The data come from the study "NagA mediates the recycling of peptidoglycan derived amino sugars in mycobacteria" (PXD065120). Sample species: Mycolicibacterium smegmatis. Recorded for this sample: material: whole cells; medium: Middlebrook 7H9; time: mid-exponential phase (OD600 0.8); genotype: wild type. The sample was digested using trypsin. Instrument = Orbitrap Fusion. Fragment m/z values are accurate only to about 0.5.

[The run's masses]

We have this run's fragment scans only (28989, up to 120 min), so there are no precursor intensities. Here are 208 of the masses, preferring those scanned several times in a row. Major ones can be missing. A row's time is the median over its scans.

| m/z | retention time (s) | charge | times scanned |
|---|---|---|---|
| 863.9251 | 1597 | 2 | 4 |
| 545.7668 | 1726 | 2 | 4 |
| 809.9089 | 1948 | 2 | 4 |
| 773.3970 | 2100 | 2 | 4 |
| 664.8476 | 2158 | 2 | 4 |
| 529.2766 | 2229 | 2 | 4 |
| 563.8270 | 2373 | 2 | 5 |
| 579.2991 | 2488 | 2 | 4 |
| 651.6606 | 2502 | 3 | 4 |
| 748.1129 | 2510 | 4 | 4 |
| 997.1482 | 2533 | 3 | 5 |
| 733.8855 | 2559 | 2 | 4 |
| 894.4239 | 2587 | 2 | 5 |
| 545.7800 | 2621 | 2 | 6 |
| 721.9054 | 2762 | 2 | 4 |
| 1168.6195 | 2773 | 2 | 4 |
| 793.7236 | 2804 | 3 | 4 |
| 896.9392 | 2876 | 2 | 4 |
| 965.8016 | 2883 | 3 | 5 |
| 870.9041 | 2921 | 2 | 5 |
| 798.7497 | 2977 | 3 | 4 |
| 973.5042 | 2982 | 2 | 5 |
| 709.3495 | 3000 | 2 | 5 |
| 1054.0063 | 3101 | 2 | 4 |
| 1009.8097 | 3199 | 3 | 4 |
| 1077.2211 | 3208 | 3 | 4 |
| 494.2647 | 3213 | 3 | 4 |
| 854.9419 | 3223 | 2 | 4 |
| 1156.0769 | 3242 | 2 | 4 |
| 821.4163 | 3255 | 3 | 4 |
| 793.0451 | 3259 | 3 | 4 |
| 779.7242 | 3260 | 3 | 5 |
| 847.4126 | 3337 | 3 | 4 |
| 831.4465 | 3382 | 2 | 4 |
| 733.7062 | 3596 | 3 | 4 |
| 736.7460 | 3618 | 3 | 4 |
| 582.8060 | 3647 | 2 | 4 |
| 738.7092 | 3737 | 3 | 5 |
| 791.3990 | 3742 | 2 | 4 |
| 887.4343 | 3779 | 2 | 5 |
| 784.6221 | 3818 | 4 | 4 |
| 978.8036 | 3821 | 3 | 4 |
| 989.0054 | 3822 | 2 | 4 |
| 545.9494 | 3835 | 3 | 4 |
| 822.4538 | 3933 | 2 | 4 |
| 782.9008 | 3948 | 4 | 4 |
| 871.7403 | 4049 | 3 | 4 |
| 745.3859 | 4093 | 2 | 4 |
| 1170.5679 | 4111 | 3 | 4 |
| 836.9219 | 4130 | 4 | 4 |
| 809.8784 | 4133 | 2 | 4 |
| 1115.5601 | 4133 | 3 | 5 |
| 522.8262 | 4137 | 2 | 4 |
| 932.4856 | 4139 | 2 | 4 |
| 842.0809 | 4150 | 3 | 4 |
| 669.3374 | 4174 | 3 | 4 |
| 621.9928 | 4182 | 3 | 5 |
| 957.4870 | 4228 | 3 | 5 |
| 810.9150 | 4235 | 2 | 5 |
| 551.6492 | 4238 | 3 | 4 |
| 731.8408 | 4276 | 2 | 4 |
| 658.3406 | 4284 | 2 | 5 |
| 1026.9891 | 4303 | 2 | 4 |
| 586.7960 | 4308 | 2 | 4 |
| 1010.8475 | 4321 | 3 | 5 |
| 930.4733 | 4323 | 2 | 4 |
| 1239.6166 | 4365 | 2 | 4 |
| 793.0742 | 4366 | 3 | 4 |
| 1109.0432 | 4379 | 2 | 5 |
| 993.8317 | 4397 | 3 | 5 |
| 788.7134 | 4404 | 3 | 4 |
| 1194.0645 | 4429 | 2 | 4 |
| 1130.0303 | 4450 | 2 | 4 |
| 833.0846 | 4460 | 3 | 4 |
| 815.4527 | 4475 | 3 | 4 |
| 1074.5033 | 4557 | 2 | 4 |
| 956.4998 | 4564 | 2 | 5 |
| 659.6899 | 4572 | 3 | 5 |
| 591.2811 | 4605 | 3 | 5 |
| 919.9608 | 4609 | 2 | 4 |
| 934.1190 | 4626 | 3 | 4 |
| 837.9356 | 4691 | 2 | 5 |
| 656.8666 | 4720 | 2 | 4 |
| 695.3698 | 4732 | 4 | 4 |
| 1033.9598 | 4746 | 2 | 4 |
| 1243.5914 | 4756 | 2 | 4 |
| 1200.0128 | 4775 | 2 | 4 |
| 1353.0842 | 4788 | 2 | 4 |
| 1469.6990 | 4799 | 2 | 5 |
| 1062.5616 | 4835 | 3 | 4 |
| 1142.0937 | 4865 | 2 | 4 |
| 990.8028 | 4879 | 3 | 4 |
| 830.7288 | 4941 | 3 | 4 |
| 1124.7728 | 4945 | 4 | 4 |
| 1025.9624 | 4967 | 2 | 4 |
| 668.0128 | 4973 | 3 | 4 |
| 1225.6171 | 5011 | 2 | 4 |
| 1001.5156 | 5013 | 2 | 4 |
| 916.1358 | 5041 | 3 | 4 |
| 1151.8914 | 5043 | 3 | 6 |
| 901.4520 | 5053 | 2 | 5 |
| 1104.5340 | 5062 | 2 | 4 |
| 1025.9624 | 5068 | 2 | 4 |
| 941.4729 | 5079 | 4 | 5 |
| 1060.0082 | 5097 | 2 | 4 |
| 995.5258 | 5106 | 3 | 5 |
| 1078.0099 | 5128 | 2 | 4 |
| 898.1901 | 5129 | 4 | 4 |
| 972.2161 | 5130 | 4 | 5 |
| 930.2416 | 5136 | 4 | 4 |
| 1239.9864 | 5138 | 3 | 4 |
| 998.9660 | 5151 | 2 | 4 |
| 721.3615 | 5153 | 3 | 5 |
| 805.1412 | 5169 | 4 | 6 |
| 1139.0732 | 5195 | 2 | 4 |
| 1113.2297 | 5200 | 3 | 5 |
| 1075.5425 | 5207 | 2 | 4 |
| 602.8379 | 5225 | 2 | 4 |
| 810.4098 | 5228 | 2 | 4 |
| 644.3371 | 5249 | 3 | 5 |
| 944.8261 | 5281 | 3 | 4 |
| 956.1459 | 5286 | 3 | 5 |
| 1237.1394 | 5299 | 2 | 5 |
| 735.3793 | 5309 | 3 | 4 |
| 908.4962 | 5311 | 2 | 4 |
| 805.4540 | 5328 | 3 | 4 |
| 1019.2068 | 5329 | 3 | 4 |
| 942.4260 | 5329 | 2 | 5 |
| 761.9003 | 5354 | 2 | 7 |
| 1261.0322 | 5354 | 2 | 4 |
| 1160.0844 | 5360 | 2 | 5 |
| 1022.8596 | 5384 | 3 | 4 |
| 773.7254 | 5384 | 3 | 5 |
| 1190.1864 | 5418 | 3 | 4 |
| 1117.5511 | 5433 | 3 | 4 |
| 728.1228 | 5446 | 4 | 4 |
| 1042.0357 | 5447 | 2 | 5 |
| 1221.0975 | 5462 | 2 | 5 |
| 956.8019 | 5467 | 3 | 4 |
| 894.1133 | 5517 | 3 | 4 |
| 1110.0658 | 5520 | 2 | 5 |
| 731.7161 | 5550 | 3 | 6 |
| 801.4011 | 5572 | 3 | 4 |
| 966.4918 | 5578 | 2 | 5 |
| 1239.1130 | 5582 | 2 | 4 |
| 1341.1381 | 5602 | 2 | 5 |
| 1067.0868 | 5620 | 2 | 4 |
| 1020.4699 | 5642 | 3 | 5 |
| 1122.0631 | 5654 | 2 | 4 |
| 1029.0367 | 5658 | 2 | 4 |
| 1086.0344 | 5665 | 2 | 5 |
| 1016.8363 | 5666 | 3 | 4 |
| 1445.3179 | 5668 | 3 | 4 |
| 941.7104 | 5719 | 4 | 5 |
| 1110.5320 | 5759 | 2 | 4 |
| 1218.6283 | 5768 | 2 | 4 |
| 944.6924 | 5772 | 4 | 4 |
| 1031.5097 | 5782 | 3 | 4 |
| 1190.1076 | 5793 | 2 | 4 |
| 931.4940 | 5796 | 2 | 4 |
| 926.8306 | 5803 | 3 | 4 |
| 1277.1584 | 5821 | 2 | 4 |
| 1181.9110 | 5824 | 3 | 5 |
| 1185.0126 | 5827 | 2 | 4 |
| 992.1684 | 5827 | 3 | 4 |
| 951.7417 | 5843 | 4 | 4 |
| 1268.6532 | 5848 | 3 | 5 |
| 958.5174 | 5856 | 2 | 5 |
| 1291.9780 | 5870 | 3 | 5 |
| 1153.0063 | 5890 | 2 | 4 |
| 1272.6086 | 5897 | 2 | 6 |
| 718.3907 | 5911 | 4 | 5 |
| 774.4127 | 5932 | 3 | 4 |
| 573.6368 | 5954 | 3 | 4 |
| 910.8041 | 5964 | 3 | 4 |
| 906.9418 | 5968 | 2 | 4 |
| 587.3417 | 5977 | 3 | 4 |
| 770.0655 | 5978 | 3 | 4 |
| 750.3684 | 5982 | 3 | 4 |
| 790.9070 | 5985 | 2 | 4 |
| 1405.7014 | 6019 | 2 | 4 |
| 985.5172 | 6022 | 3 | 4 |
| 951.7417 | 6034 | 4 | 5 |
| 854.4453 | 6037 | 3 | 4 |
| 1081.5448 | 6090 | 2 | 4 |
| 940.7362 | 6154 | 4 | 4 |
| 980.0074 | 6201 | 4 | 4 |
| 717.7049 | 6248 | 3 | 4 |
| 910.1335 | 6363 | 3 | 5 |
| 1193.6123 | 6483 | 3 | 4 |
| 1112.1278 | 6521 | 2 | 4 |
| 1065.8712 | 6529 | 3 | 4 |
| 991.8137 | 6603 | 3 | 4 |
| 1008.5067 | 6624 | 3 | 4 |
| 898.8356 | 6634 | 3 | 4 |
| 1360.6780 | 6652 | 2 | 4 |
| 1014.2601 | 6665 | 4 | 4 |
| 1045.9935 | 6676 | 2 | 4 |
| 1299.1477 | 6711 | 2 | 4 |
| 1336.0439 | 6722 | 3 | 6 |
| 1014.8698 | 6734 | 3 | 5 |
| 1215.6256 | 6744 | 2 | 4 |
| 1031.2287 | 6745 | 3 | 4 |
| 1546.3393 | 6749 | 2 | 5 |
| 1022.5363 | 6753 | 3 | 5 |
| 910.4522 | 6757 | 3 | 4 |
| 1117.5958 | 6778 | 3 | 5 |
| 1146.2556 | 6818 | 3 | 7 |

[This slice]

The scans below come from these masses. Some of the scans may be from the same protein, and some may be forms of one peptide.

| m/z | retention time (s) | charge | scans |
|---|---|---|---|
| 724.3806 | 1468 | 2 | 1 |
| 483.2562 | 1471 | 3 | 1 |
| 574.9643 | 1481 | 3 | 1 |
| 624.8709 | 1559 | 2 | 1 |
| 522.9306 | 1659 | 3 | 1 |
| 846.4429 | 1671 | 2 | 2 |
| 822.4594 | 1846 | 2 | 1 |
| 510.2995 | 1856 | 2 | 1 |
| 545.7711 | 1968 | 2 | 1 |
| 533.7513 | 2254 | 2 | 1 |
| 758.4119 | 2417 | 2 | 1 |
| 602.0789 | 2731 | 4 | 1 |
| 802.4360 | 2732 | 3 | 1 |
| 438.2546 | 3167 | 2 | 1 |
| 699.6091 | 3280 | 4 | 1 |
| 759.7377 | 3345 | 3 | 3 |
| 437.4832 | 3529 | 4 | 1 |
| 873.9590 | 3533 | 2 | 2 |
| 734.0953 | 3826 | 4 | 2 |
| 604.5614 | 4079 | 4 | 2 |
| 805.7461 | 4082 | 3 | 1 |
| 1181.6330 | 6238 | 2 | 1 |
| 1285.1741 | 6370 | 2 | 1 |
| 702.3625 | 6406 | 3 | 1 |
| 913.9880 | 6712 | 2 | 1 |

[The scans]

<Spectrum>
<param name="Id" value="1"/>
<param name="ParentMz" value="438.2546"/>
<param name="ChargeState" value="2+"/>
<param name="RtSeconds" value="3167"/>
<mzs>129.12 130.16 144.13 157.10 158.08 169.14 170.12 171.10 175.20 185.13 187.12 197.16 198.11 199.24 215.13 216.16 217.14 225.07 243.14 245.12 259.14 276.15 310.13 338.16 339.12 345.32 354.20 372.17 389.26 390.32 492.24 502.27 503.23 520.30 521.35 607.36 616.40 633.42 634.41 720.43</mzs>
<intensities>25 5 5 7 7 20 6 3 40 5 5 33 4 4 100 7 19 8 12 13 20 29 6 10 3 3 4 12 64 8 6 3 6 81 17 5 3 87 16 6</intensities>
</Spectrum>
Peak identities: 175.20: y1 +R | 276.15: y2 +T | 389.26: y3 +L | 520.30: y4 +M | 633.42: y5 +L | 243.14: b2 +EI | 157.10: y1-H2O | 259.14: y2-NH3 | 372.17: y3-NH3 | 502.27: y4-H2O | 503.23: y4-NH3 | 616.40: y5-NH3 | 225.07: b2-H2O | 338.16: b3-H2O | 215.13: a2 | 390.32: y3 M+1 | 521.35: y4 M+1 | 634.41: y5 M+1
Candidate peptides:
#1 EILMLTR (99%)

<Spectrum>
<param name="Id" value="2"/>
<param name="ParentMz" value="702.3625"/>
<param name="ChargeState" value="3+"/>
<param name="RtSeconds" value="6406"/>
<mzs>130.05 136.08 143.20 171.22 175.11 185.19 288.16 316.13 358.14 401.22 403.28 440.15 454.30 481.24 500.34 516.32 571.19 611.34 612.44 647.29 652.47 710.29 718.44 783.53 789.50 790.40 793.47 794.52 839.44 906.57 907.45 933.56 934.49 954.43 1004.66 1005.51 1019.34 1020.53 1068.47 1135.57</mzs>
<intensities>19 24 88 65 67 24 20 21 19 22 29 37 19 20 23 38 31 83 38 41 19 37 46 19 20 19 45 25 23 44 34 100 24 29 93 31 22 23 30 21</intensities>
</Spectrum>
Peak identities: 175.11: y1 +R | 403.28: y3 +LD | 516.32: y4 +L | 647.29: y5 +M | 718.44: y6 +A | 789.50: y7 +A | 933.56: y9 +GS | 1004.66: y10 +A | 1135.57: y11 +M | 171.22: b2 +AV | 571.19: b6 | 652.47: b7-H2O | 143.20: a2 | 934.49: y9 M+1 | 1005.51: y10 M+1
Candidate peptides:
#1 AVATDLVAQTMAGSAAMLLDR (99%)

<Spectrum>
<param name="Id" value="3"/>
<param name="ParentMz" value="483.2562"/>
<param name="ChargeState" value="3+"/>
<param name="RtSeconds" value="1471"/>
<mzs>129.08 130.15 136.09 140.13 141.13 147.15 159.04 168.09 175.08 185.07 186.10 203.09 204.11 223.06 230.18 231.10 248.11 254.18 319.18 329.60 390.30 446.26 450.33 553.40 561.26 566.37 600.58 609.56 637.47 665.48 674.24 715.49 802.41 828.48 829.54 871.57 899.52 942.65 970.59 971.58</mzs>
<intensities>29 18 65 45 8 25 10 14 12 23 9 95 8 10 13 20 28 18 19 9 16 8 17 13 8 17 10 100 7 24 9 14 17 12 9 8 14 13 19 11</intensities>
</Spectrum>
Peak identities: 147.15: y1 +K | 248.11: y2 +T | 319.18: y3 +A | 390.30: y4 +A | 553.40: y5 +Y | 561.26: y10++ | 609.56: y11++ +P | 674.24: y12++ +E | 231.10: b2 +TE | 129.08: y1-H2O | 230.18: y2-H2O | 203.09: a2 | 136.09: imm. Y
Candidate peptides:
#1 TEPRPTNVYAATK (99%)

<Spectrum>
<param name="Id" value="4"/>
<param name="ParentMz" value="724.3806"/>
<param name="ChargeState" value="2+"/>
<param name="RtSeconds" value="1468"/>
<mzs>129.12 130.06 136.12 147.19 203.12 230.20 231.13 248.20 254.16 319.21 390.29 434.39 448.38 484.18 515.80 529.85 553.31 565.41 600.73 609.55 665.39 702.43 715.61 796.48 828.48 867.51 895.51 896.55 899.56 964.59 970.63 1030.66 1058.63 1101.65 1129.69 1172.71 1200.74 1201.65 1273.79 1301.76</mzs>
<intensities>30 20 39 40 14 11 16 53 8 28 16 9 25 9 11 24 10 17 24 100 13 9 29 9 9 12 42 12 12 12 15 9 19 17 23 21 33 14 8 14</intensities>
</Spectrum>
The same neutral mass as scan 3, at another charge and at about the same time. Recurring here: scan 3's b2, y1, y2, y3, y4, y5 and y11++.
Peak identities: 147.19: y1 +K | 248.20: y2 +T | 319.21: y3 +A | 390.29: y4 +A | 553.31: y5 +Y | 867.51: y8 +TNV | 434.39: y8++ | 964.59: y9 +P | 609.55: y11++ +PR | 231.13: b2 +TE | 484.18: b4 +PR | 796.48: b7 +PTN | 895.51: b8 +V | 448.38: b8++ | 1058.63: b9 +Y | 529.85: b9++ | 1129.69: b10 +A | 565.41: b10++ | 1200.74: b11 +A | 1301.76: b12 +T | 129.12: y1-H2O | 230.20: y2-H2O | 665.39: b6-NH3 | 203.12: a2 | 1101.65: a10 | 1172.71: a11 | 715.61: p-H2O++ | 136.12: imm. Y | 896.55: b8 M+1 | 1201.65: b11 M+1
Candidate peptides:
#1 TEPRPTNVYAATK (99%)

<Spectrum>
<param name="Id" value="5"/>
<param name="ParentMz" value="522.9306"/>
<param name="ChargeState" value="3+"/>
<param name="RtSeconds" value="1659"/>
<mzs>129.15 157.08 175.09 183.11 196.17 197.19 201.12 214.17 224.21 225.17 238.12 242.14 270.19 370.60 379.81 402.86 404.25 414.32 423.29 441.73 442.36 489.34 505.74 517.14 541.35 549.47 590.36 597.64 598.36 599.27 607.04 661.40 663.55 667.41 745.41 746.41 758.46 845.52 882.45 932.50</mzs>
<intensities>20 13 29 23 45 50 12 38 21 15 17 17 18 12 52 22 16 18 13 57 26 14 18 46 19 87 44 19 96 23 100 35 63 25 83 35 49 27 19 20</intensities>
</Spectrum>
Peak identities: 175.09: y1 +R | 404.25: y3 +QT | 541.35: y4 +H | 598.36: y5 +G | 745.41: y6 +F | 882.45: y7 +H | 441.73: y7++ | 505.74: y9++ +GA | 549.47: y10++ +S | 607.04: y11++ +D | 663.55: y12++ +L | 242.14: b2 +QL | 157.08: y1-H2O | 224.21: b2-H2O | 667.41: b7-H2O | 402.86: b8-H2O++ | 214.17: a2 | 517.14: p-H2O+++ | 599.27: y5 M+1 | 746.41: y6 M+1
Candidate peptides:
#1 QLLDSGAHFGHQTR (99%)

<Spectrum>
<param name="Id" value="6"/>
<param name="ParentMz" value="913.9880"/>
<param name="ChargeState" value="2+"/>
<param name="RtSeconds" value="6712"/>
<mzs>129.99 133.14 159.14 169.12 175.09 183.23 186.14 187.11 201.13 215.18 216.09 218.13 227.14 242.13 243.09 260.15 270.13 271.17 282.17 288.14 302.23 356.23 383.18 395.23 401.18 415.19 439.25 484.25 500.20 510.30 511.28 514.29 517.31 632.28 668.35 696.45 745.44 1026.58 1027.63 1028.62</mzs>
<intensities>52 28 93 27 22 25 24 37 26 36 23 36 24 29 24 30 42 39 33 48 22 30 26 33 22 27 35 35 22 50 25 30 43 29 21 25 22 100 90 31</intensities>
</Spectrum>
Peak identities: 218.13: y2 +AK | 517.31: y4 +WI | 632.28: y5 +D | 745.44: y6 +L | 1026.58: y9 +PAL | 514.29: y9++ | 288.14: b2 +WT | 401.18: b3 +L | 201.13: y2-NH3 | 500.20: y4-NH3 | 270.13: b2-H2O | 383.18: b3-H2O | 260.15: a2
Candidate peptides:
#1 WTLDDGLPALLDWIAK (90%)

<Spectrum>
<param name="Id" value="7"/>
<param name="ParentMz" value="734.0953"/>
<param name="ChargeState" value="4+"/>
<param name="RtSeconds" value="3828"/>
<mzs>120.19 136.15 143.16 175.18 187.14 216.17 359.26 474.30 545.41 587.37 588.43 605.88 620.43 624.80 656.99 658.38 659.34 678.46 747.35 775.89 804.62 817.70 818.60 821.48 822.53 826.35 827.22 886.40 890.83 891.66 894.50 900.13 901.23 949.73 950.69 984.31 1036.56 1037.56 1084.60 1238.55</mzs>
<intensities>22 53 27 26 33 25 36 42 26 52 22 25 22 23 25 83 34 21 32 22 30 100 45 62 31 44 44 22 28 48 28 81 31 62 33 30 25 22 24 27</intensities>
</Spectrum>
Peak identities: 175.18: y1 +R | 359.26: y3 +LA | 474.30: y4 +D | 587.37: y5 +I | 658.38: y6 +A | 821.48: y7 +Y | 1036.56: y9 +SQ | 894.50: y26+++ | 1238.55: b12 | 747.35: b15++ +PSA | 775.89: b16++ +G | 826.35: b17++ +T | 900.13: b18++ +F | 890.83: b18-H2O++ or b26-H2O+++ | 949.73: b19++ or y8 | 120.19: imm. F | 136.15: imm. Y | 588.43: y5 M+1 | 659.34: y6 M+1 | 822.53: y7 M+1
Candidate peptides:
#1 RPGESDGAC[Carbamidomethyl]NGHPSAGTFVSQYAIDLAR (99%)

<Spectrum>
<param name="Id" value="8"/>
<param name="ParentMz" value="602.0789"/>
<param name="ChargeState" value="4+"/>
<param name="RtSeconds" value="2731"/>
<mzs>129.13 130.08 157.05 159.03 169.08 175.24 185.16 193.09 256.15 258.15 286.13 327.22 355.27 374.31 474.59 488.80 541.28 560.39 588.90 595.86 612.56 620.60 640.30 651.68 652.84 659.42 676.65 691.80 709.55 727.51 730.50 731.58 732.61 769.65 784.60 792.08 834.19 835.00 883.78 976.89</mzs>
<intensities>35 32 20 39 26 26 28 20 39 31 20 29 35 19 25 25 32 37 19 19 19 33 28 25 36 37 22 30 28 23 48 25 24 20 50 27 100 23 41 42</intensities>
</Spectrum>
Peak identities: 374.31: y3 +ARK | 560.39: y5 +GE | 659.42: y6 +V | 730.50: y7 +A | 676.65: y12++ | 784.60: y14++ +DT | 834.19: y15++ +V | 883.78: y16++ +V | 976.89: y17++ +W | 651.68: y17+++ | 769.65: y21+++ | 355.27: b4 | 129.13: y1-H2O | 256.15: a3 | 327.22: a4 | 159.03: imm. W | 731.58: y7 M+1
Candidate peptides:
#1 VPSAVWVVDTNKEHIAVGEARK (99%)

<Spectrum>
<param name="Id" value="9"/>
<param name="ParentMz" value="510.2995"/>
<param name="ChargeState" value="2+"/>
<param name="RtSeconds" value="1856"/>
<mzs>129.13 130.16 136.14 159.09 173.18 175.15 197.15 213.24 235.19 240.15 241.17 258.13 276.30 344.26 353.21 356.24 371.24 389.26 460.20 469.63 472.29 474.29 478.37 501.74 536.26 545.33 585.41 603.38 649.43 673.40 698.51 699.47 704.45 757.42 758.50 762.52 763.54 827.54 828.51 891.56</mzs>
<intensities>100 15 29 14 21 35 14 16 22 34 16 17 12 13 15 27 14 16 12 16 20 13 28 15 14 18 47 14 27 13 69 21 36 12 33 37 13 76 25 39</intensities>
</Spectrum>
Relative to scan 1, the neutral mass is about 144.09 Da heavier. The peaks in common include that scan's y1, y2 and y3.
Peak identities: 175.15: y1 +R | 276.30: y2 +T | 389.26: y3 +L | 536.26: y4 +M[Oxidation] | 649.43: y5 +L | 762.52: y6 +I | 891.56: y7 +E | 258.13: b2 +KE | 371.24: b3 +I | 240.15: b2-H2O | 353.21: b3-H2O | 827.54: b7-H2O | 603.38: a5 | 763.54: y6 M+1
Candidate peptides:
#1 KEILM[Oxidation]LTR (99%)

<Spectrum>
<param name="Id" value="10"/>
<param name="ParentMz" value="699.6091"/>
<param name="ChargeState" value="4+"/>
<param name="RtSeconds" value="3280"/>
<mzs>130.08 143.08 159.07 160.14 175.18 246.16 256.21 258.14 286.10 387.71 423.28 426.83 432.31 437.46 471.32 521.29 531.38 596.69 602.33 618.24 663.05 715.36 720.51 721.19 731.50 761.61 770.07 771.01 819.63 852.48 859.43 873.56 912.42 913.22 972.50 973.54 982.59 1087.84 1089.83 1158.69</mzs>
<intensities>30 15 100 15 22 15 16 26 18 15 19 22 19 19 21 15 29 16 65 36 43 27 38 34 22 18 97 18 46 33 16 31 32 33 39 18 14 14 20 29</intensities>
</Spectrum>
Peak identities: 175.18: y1 +R | 246.16: y2 +A | 432.31: y4 +GE | 531.38: y5 +V | 602.33: y6 +A | 852.48: y8 +HI | 426.83: y8++ | 663.05: y12++ | 720.51: y13++ +D | 770.07: y14++ +V | 819.63: y15++ +V | 912.42: y16++ +W | 1089.83: y20++ | 618.24: b5 | 873.56: b8 +PSA | 437.46: b8++ | 1158.69: b10 +VW | 715.36: y7 or b6 | 972.50: b9 or b17++ | 159.07: imm. W
Candidate peptides:
#1 DM[Oxidation]QKVPSAVWVVDTNKEHIAVGEAR (99%)

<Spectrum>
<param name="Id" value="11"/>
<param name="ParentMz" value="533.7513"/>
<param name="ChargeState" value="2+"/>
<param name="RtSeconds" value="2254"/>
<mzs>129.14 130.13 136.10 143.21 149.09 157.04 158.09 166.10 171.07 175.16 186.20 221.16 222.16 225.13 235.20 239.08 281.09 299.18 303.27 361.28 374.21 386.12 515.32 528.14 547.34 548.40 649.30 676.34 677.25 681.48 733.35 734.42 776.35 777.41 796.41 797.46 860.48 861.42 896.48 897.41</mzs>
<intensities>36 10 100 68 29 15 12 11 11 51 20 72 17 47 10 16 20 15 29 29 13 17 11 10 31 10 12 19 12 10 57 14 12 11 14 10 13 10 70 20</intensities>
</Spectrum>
Peak identities: 175.16: y1 +R | 361.28: y2 +W | 547.34: y4 +GE | 676.34: y5 +E | 733.35: y6 +G | 896.48: y7 +Y | 171.07: b2 +AV | 143.21: a2 | 136.10: imm. Y | 548.40: y4 M+1 | 734.42: y6 M+1 | 897.41: y7 M+1
Candidate peptides:
#1 AVYGEGEWR (99%)

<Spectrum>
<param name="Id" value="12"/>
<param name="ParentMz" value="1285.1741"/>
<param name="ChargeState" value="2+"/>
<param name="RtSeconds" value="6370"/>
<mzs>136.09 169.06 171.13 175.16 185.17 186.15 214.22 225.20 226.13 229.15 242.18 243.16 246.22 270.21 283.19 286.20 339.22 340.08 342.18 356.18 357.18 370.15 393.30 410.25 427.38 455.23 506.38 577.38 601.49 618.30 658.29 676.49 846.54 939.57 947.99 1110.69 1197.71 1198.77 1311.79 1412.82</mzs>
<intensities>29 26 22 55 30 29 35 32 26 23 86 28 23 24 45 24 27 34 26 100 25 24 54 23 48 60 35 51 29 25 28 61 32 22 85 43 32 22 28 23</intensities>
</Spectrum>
Peak identities: 175.16: y1 +R | 246.22: y2 +A | 393.30: y3 +F | 506.38: y4 +L | 577.38: y5 +A | 676.49: y6 +V | 846.54: y8 +GI | 1110.69: y10 +YT | 1197.71: y11 +S | 1311.79: y12 +N | 1412.82: y13 +T | 947.99: y18++ | 242.18: b2 +LQ | 356.18: b3 +N | 455.23: b4 +V | 618.30: b5 +Y | 229.15: y2-NH3 | 225.20: b2-NH3 | 339.22: b3-NH3 | 658.29: b6-NH3 | 939.57: b9-H2O | 214.22: a2 | 136.09: imm. Y | 357.18: b3 M+1 | 1198.77: y11 M+1
Candidate peptides:
#1 LQNVYGPGQSLTNSYTGIVALFAR (99%)

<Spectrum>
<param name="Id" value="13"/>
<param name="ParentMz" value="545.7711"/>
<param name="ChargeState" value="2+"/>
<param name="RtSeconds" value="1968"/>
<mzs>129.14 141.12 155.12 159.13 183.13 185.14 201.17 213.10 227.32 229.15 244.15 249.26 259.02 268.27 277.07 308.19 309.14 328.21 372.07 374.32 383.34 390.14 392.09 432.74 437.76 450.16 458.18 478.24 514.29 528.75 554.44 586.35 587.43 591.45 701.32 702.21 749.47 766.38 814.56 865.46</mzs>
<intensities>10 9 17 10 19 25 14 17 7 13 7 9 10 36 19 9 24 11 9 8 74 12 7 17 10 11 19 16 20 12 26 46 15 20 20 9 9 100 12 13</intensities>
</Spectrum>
Peak identities: 244.15: y2 +PK | 586.35: y4 +WR | 701.32: y5 +D | 814.56: y6 +L | 277.07: b2 +M[Oxidation]E | 390.14: b3 +L | 129.14: y1-H2O | 227.32: y2-NH3 | 259.02: b2-H2O | 372.07: b3-H2O | 159.13: imm. W | 587.43: y4 M+1 | 702.21: y5 M+1
Candidate peptides:
#1 M[Oxidation]ELDWRPK (99%)

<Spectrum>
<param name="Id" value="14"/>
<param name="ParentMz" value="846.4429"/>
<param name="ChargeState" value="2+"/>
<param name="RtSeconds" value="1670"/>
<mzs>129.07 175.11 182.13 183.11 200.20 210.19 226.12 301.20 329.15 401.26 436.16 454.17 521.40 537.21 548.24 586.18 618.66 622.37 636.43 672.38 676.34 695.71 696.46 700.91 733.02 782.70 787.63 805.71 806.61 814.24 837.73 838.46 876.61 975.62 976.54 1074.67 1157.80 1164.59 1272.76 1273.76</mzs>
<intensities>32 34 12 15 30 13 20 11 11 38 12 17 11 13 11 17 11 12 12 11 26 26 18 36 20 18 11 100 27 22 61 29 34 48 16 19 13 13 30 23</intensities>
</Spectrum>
Peak identities: 175.11: y1 +R | 401.26: y3 +PE | 548.24: y4 +F | 676.34: y5 +K | 805.71: y6 +E | 876.61: y7 +A | 975.62: y8 +V | 1074.67: y9 +V | 733.02: y12++ +KDM[Oxidation] | 782.70: y13++ +V | 210.19: b2-H2O | 454.17: b4-NH3 | 200.20: a2 | 837.73: p-H2O++ | 806.61: y6 M+1 | 976.54: y8 M+1
Candidate peptides:
#1 QVKDM[Oxidation]VVAEKFPER (99%)

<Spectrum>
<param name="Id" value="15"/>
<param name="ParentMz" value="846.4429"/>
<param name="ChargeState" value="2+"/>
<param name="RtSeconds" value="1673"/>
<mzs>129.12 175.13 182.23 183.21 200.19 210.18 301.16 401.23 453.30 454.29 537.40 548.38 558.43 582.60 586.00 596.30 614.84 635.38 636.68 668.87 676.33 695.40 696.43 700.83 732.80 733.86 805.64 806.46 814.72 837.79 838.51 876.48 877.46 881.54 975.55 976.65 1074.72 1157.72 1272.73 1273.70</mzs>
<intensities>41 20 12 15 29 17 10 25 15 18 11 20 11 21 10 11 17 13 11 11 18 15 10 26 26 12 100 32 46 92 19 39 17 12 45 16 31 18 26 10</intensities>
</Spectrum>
Same precursor as scan 14 and at about the same time. Shared peaks include that scan's y3, y4, y5, y6, y7, y8, y9 and y12++.
Peak identities: 175.13: y1 +R | 401.23: y3 +PE | 548.38: y4 +F | 676.33: y5 +K | 805.64: y6 +E | 876.48: y7 +A | 975.55: y8 +V | 1074.72: y9 +V | 668.87: y11++ +DM[Oxidation] | 732.80: y12++ +K | 210.18: b2-H2O | 453.30: b4-H2O | 454.29: b4-NH3 | 200.19: a2 | 837.79: p-H2O++ | 806.46: y6 M+1 | 877.46: y7 M+1 | 976.65: y8 M+1
Candidate peptides:
#1 QVKDM[Oxidation]VVAEKFPER (99%)

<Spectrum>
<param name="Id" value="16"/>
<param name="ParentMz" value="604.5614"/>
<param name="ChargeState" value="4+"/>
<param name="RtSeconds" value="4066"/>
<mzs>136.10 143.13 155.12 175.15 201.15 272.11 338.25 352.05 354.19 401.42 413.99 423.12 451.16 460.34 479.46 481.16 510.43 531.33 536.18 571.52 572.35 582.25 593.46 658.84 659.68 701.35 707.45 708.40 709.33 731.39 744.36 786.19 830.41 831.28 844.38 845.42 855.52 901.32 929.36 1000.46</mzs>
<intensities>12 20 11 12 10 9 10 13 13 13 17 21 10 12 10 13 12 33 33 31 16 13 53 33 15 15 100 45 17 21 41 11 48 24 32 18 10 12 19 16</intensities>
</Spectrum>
Peak identities: 175.15: y1 +R | 707.45: y6 | 354.19: y6++ | 844.38: y7 +H | 479.46: y8++ +L | 536.18: y9++ +L | 593.46: y10++ +D | 658.84: y11++ +M | 744.36: y13++ +AV | 352.05: b3 +LTH | 481.16: b4 +E | 701.35: b6 +GY | 830.41: b7 +E | 929.36: b8 +V | 1000.46: b9 +A | 786.19: b14++ | 136.10: imm. Y | 831.28: b7 M+1 | 845.42: y7 M+1
Candidate peptides:
#1 LTHEGYEVAVMDLLHPQVHAR (99%)

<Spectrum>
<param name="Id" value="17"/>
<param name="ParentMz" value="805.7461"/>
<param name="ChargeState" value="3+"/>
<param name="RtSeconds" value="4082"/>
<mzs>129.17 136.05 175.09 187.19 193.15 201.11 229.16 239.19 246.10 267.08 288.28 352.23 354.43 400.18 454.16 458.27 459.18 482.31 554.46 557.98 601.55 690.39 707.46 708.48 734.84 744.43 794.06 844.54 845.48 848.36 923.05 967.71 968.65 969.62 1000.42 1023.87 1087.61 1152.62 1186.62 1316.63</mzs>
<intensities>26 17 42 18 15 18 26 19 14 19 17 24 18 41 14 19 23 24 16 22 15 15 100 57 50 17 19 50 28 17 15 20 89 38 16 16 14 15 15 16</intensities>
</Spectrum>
Same neutral mass as scan 16, at another charge and at about the same time. The peaks in common include that scan's b3, b9, y1, y6, y6++ and y7.
Peak identities: 175.09: y1 +R | 246.10: y2 +A | 482.31: y4 +VH | 707.46: y6 +PQ | 354.43: y6++ | 844.54: y7 +H | 1316.63: y11 | 352.23: b3 +LTH | 1000.42: b9 | 967.71: b17++ | 229.16: y2-NH3 | 690.39: y6-NH3 | 187.19: a2 | 734.84: y19+++ or y13-H2O++ | 136.05: imm. Y | 845.48: y7 M+1
Candidate peptides:
#1 LTHEGYEVAVMDLLHPQVHAR (90%)

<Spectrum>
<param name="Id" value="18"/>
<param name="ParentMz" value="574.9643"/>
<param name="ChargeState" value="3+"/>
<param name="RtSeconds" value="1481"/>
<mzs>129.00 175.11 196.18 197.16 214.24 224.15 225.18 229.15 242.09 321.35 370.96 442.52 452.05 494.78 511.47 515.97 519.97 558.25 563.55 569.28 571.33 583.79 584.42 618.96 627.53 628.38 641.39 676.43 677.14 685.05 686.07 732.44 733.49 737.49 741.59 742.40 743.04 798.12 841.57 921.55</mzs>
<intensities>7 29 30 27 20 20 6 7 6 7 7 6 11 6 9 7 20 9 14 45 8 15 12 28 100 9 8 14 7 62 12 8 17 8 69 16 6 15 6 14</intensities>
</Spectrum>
Relative to scan 5, this peptide measures about 156.10 Da heavier. Recurring here: that scan's b2 and y1. Shifted by that mass, divided by the ion's charge: scan 5's y7++ to 519.97 (y8++ here), y9++ to 583.79 (y10++ here), y10++ to 627.53 (y11++ here), y11++ to 685.05 (y12++ here), y12++ to 741.59 (y13++ here).
Peak identities: 175.11: y1 +R | 519.97: y8++ | 583.79: y10++ +GA | 627.53: y11++ +S | 685.05: y12++ +D | 741.59: y13++ +L | 494.78: y13+++ | 798.12: y14++ +L | 242.09: b2 +QL | 737.49: y6-NH3 | 732.44: y13-H2O++ | 224.15: b2-H2O | 214.24: a2 | 569.28: p-H2O+++
Candidate peptides:
#1 QLLDSGAHFGHQTRR (90%)

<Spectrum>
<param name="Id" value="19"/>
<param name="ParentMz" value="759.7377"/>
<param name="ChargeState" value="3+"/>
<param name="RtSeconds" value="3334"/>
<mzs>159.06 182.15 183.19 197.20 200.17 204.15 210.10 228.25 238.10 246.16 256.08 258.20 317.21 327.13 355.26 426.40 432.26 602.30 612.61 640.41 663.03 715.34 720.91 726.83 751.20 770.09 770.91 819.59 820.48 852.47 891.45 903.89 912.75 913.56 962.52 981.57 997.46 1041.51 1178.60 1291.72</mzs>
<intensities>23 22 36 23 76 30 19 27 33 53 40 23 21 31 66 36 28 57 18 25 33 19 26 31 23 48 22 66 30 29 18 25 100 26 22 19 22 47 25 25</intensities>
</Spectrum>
Against scan 8, this peptide measures about 128.10 Da lighter. The peaks in common include that scan's b4. Shifted by that mass, divided by the ion's charge: scan 8's y3 to 246.16 (y2 here), y5 to 432.26 (y4 here), y7 to 602.30 (y6 here), y12++ to 612.61 (y11++ here), y15++ to 770.09 (y14++ here).
Peak identities: 246.16: y2 +AR | 432.26: y4 +GE | 602.30: y6 +AV | 715.34: y7 +I | 852.47: y8 +H | 981.57: y9 +E | 612.61: y11++ +NK | 663.03: y12++ +T | 770.09: y14++ +VD | 819.59: y15++ +V | 912.75: y16++ +W | 997.46: y18++ +AV | 1041.51: y19++ +S | 726.83: y20+++ +P | 197.20: b2 +VP | 355.26: b4 +SA | 640.41: b6 +VW | 256.08: a3 | 159.06: imm. W
Candidate peptides:
#1 VPSAVWVVDTNKEHIAVGEAR (99%)

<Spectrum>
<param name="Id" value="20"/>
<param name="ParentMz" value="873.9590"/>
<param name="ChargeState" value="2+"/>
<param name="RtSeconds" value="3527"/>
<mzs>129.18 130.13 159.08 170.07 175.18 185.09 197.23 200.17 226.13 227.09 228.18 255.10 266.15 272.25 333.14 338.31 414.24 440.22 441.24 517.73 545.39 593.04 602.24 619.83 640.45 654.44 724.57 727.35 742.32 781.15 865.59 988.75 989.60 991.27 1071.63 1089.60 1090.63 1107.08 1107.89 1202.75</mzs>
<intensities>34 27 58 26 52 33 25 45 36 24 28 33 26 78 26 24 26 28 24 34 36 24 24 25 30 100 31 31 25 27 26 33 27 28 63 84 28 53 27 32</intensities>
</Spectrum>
Peak identities: 175.18: y1 +R | 440.22: y3 +HK | 640.45: y5 +TV | 727.35: y6 +S | 988.75: y8 +NF | 1089.60: y9 +T | 1202.75: y10 +L | 602.24: y10++ | 724.57: y13++ +GGM | 781.15: y14++ +L | 414.24: b4 | 545.39: b5 +M | 593.04: y10-H2O++ | 272.25: a2 | 989.60: y8 M+1
Candidate peptides:
#1 WLGGMLTNFSTVHKR (99%)

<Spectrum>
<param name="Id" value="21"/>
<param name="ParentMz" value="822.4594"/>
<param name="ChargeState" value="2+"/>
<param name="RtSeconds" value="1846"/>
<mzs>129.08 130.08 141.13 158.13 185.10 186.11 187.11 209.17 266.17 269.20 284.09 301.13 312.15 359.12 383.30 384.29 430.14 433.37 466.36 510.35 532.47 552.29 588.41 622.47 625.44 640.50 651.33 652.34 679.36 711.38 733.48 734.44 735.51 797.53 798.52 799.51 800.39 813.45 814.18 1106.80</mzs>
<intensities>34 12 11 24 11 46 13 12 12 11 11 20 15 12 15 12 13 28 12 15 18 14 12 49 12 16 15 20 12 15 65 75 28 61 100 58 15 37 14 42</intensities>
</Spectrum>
Peak identities: 433.37: y4 | 532.47: y5 +V | 679.36: y6 +F | 1106.80: y11 | 622.47: y12++ +H | 652.34: b7 | 129.08: y1-H2O | 312.15: b3-H2O | 383.30: b4-H2O | 510.35: a5 | 813.45: p-H2O++
Candidate peptides:
#1 ETVAHGGTVLFVGTKK (90%)

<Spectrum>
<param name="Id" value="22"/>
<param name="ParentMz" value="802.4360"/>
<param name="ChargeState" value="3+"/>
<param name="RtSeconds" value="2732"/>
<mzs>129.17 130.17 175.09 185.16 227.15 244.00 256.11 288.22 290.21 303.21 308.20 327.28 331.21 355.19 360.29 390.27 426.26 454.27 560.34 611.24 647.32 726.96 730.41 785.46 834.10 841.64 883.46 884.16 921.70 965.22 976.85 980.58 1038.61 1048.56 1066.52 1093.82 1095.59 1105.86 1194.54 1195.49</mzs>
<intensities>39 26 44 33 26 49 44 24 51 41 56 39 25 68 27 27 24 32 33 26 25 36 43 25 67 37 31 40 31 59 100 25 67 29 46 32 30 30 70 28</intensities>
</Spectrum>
Same neutral mass as scan 8, in a different charge state and at about the same time. Shared peaks include that scan's b4, y5, y7, y15++, y16++ and y17++.
Peak identities: 303.21: y2 +RK | 560.34: y5 +GEA | 730.41: y7 +AV | 980.58: y9 +HI | 726.96: y13++ | 834.10: y15++ +VD | 883.46: y16++ +V | 976.85: y17++ +W | 355.19: b4 | 454.27: b5 +V | 129.17: y1-H2O | 256.11: a3 | 426.26: a5
Candidate peptides:
#1 VPSAVWVVDTNKEHIAVGEARK (90%)

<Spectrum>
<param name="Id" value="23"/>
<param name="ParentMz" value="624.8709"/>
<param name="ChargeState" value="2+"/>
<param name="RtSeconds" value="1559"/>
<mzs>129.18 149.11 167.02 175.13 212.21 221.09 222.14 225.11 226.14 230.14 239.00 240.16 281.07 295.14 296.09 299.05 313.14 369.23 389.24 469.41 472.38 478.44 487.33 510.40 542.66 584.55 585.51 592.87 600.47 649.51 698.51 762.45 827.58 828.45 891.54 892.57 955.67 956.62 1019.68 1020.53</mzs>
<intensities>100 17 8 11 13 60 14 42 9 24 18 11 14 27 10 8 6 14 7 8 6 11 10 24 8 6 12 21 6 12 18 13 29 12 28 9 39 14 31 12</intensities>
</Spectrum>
Relative to scan 9, the neutral mass is about 229.14 Da heavier. The peaks in common include scan 9's y1, y3, y5, y6 and y7. Moved by the same mass: scan 9's b2 to 487.33 (b4 here), b3 to 600.47 (b5 here).
Peak identities: 175.13: y1 +R | 389.24: y3 +LT | 649.51: y5 +LM[Oxidation] | 762.45: y6 +I | 891.54: y7 +E | 1019.68: y8 +K | 510.40: y8++ | 230.14: b2 +TK | 487.33: b4 +KE | 600.47: b5 +I | 212.21: b2-H2O | 469.41: b4-H2O | 955.67: b8-H2O | 892.57: y7 M+1 | 1020.53: y8 M+1
Candidate peptides:
#1 TKKEILM[Oxidation]LTR (99%)

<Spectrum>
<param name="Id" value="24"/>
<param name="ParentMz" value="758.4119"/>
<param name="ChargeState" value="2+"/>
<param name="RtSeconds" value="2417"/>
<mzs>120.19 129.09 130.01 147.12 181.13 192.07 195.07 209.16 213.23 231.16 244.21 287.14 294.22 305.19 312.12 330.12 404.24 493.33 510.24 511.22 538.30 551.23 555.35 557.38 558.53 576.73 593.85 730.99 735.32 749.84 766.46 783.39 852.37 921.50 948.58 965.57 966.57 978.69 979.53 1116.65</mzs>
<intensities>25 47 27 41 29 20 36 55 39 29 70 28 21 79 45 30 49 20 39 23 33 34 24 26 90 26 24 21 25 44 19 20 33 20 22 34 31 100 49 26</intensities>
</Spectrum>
Compared with scan 21, the neutral mass is about 128.10 Da lighter. Shifted by that mass, divided by the ion's charge: scan 21's y4 to 305.19 (y3 here), y5 to 404.24 (y4 here), y6 to 551.23 (y5 here), y11 to 978.69 (y10 here), y12++ to 558.53 (y11++ here).
Peak identities: 147.12: y1 +K | 305.19: y3 +GT | 404.24: y4 +V | 551.23: y5 +F | 921.50: y9 | 978.69: y10 +G | 558.53: y11++ +H | 593.85: y12++ +A | 231.16: b2 +ET | 330.12: b3 +V | 538.30: b5 +AH | 852.37: b9 | 965.57: b10 +L | 129.09: y1-H2O | 287.14: y3-H2O | 213.23: b2-H2O | 312.12: b3-H2O | 735.32: b8-H2O | 510.24: a5 | 749.84: p-H2O++ | 120.19: imm. F | 979.53: y10 M+1
Candidate peptides:
#1 ETVAHGGTVLFVGTK (99%)

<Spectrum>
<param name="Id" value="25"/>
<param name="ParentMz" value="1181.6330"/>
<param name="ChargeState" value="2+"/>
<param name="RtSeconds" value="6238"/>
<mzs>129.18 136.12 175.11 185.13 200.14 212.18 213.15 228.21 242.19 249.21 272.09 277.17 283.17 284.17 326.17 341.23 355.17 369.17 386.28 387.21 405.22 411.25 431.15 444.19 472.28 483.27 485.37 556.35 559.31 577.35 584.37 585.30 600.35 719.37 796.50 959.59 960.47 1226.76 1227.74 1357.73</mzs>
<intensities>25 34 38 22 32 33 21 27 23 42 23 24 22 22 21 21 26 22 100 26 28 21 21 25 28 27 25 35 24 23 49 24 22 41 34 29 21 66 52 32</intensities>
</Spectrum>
Peak identities: 175.11: y1 +R | 386.28: y3 +PN | 556.35: y5 +GI | 719.37: y6 +Y | 1226.76: y11 | 1357.73: y12 +M | 277.17: b2 +YI | 405.22: b3 +Q | 577.35: b5 +TA | 272.09: y2-NH3 | 369.17: y3-NH3 | 559.31: b5-H2O | 249.21: a2 | 1227.74: y11 M+1
Candidate peptides:
#1 YIQTAQAAGTMPILALYGIPNR (90%)

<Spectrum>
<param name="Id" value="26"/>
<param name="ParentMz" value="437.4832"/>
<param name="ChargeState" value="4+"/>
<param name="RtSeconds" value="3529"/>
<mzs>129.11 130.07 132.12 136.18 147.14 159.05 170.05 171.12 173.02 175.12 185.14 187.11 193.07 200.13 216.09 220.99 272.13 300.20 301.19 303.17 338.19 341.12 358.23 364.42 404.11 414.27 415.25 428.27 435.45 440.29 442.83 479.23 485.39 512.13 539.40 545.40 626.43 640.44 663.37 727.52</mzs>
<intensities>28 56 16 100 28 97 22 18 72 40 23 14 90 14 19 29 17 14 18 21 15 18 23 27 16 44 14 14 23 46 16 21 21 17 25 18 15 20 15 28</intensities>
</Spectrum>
Same neutral mass as scan 20, in a different charge state and at about the same time. Shared peaks include that scan's b4, y1, y3, y5 and y6.
Peak identities: 175.12: y1 +R | 303.17: y2 +K | 440.29: y3 +H | 539.40: y4 +V | 640.44: y5 +T | 727.52: y6 +S | 364.42: y6++ | 300.20: b2 +WL | 414.27: b4 +GG | 428.27: b8-H2O++ | 272.13: a2 | 159.05: imm. W | 415.25: b4 M+1
Candidate peptides:
#1 WLGGMLTNFSTVHKR (99%)

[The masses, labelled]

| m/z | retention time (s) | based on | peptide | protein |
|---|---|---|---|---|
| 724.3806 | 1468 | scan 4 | TEPRPTNVYAATK | NAD dependent epimerase/dehydratase family protein (A0QPG1) |
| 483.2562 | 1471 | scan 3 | TEPRPTNVYAATK | NAD dependent epimerase/dehydratase family protein (A0QPG1) |
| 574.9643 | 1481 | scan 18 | QLLDSGAHFGHQTRR | rpsB |
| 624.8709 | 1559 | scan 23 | TKKEILM[Oxidation]LTR | rpsB |
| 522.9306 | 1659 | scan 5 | QLLDSGAHFGHQTR | rpsB |
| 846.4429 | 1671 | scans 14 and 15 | QVKDM[Oxidation]VVAEKFPER | proC |
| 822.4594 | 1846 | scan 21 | ETVAHGGTVLFVGTKK | rpsB |
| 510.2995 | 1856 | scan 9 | KEILM[Oxidation]LTR | rpsB |
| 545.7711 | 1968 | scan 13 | M[Oxidation]ELDWRPK | NAD dependent epimerase/dehydratase family protein (A0QPG1) |
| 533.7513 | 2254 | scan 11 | AVYGEGEWR | NAD dependent epimerase/dehydratase family protein (A0QPG1) |
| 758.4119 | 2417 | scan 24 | ETVAHGGTVLFVGTK | rpsB |
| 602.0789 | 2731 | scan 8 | VPSAVWVVDTNKEHIAVGEARK | rpsB |
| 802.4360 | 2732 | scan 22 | VPSAVWVVDTNKEHIAVGEARK | rpsB |
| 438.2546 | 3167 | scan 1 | EILMLTR | rpsB |
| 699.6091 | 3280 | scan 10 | DM[Oxidation]QKVPSAVWVVDTNKEHIAVGEAR | rpsB |
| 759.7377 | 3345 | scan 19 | VPSAVWVVDTNKEHIAVGEAR | rpsB |
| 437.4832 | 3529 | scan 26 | WLGGMLTNFSTVHKR | rpsB |
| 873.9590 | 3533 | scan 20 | WLGGMLTNFSTVHKR | rpsB |
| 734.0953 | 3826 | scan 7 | RPGESDGAC[Carbamidomethyl]NGHPSAGTFVSQYAIDLAR | celA |
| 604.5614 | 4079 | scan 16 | LTHEGYEVAVMDLLHPQVHAR | NAD dependent epimerase/dehydratase family protein (A0QPG1) |
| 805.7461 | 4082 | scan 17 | LTHEGYEVAVMDLLHPQVHAR | NAD dependent epimerase/dehydratase family protein (A0QPG1) |
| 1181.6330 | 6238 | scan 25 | YIQTAQAAGTMPILALYGIPNR | celA |
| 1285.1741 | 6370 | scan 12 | LQNVYGPGQSLTNSYTGIVALFAR | NAD dependent epimerase/dehydratase family protein (A0QPG1) |
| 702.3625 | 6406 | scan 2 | AVATDLVAQTMAGSAAMLLDR | proC |
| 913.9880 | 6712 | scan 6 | WTLDDGLPALLDWIAK | NAD dependent epimerase/dehydratase family protein (A0QPG1) |

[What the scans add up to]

- Scans 1, 5, 8, 9, 10, 18, 19, 20, 21, 22, 23, 24 and 26: 11 peptides of Small ribosomal subunit protein uS2 (rpsB, A0QVB8). These scans cover residues 8-22, 59-74, 96-110, 130-139 and 153-178 of its 277 residues.
- Scans 2, 14 and 15: 2 peptides of Pyrroline-5-carboxylate reductase (proC, I7F763). These scans cover residues 26-39 and 201-221 of its 286 residues.
- Scans 3, 4, 6, 11, 12, 13, 16 and 17: 6 peptides of NAD dependent epimerase/dehydratase family protein (MSMEG_0386, A0QPG1). These scans cover residues 42-62, 148-156, 198-210, 233-256 and 349-372 of its 377 residues.
- Scans 7 and 25: 2 peptides of Glucanase (celA, I7GG38). These scans cover residues 98-119 and 298-325 of its 329 residues.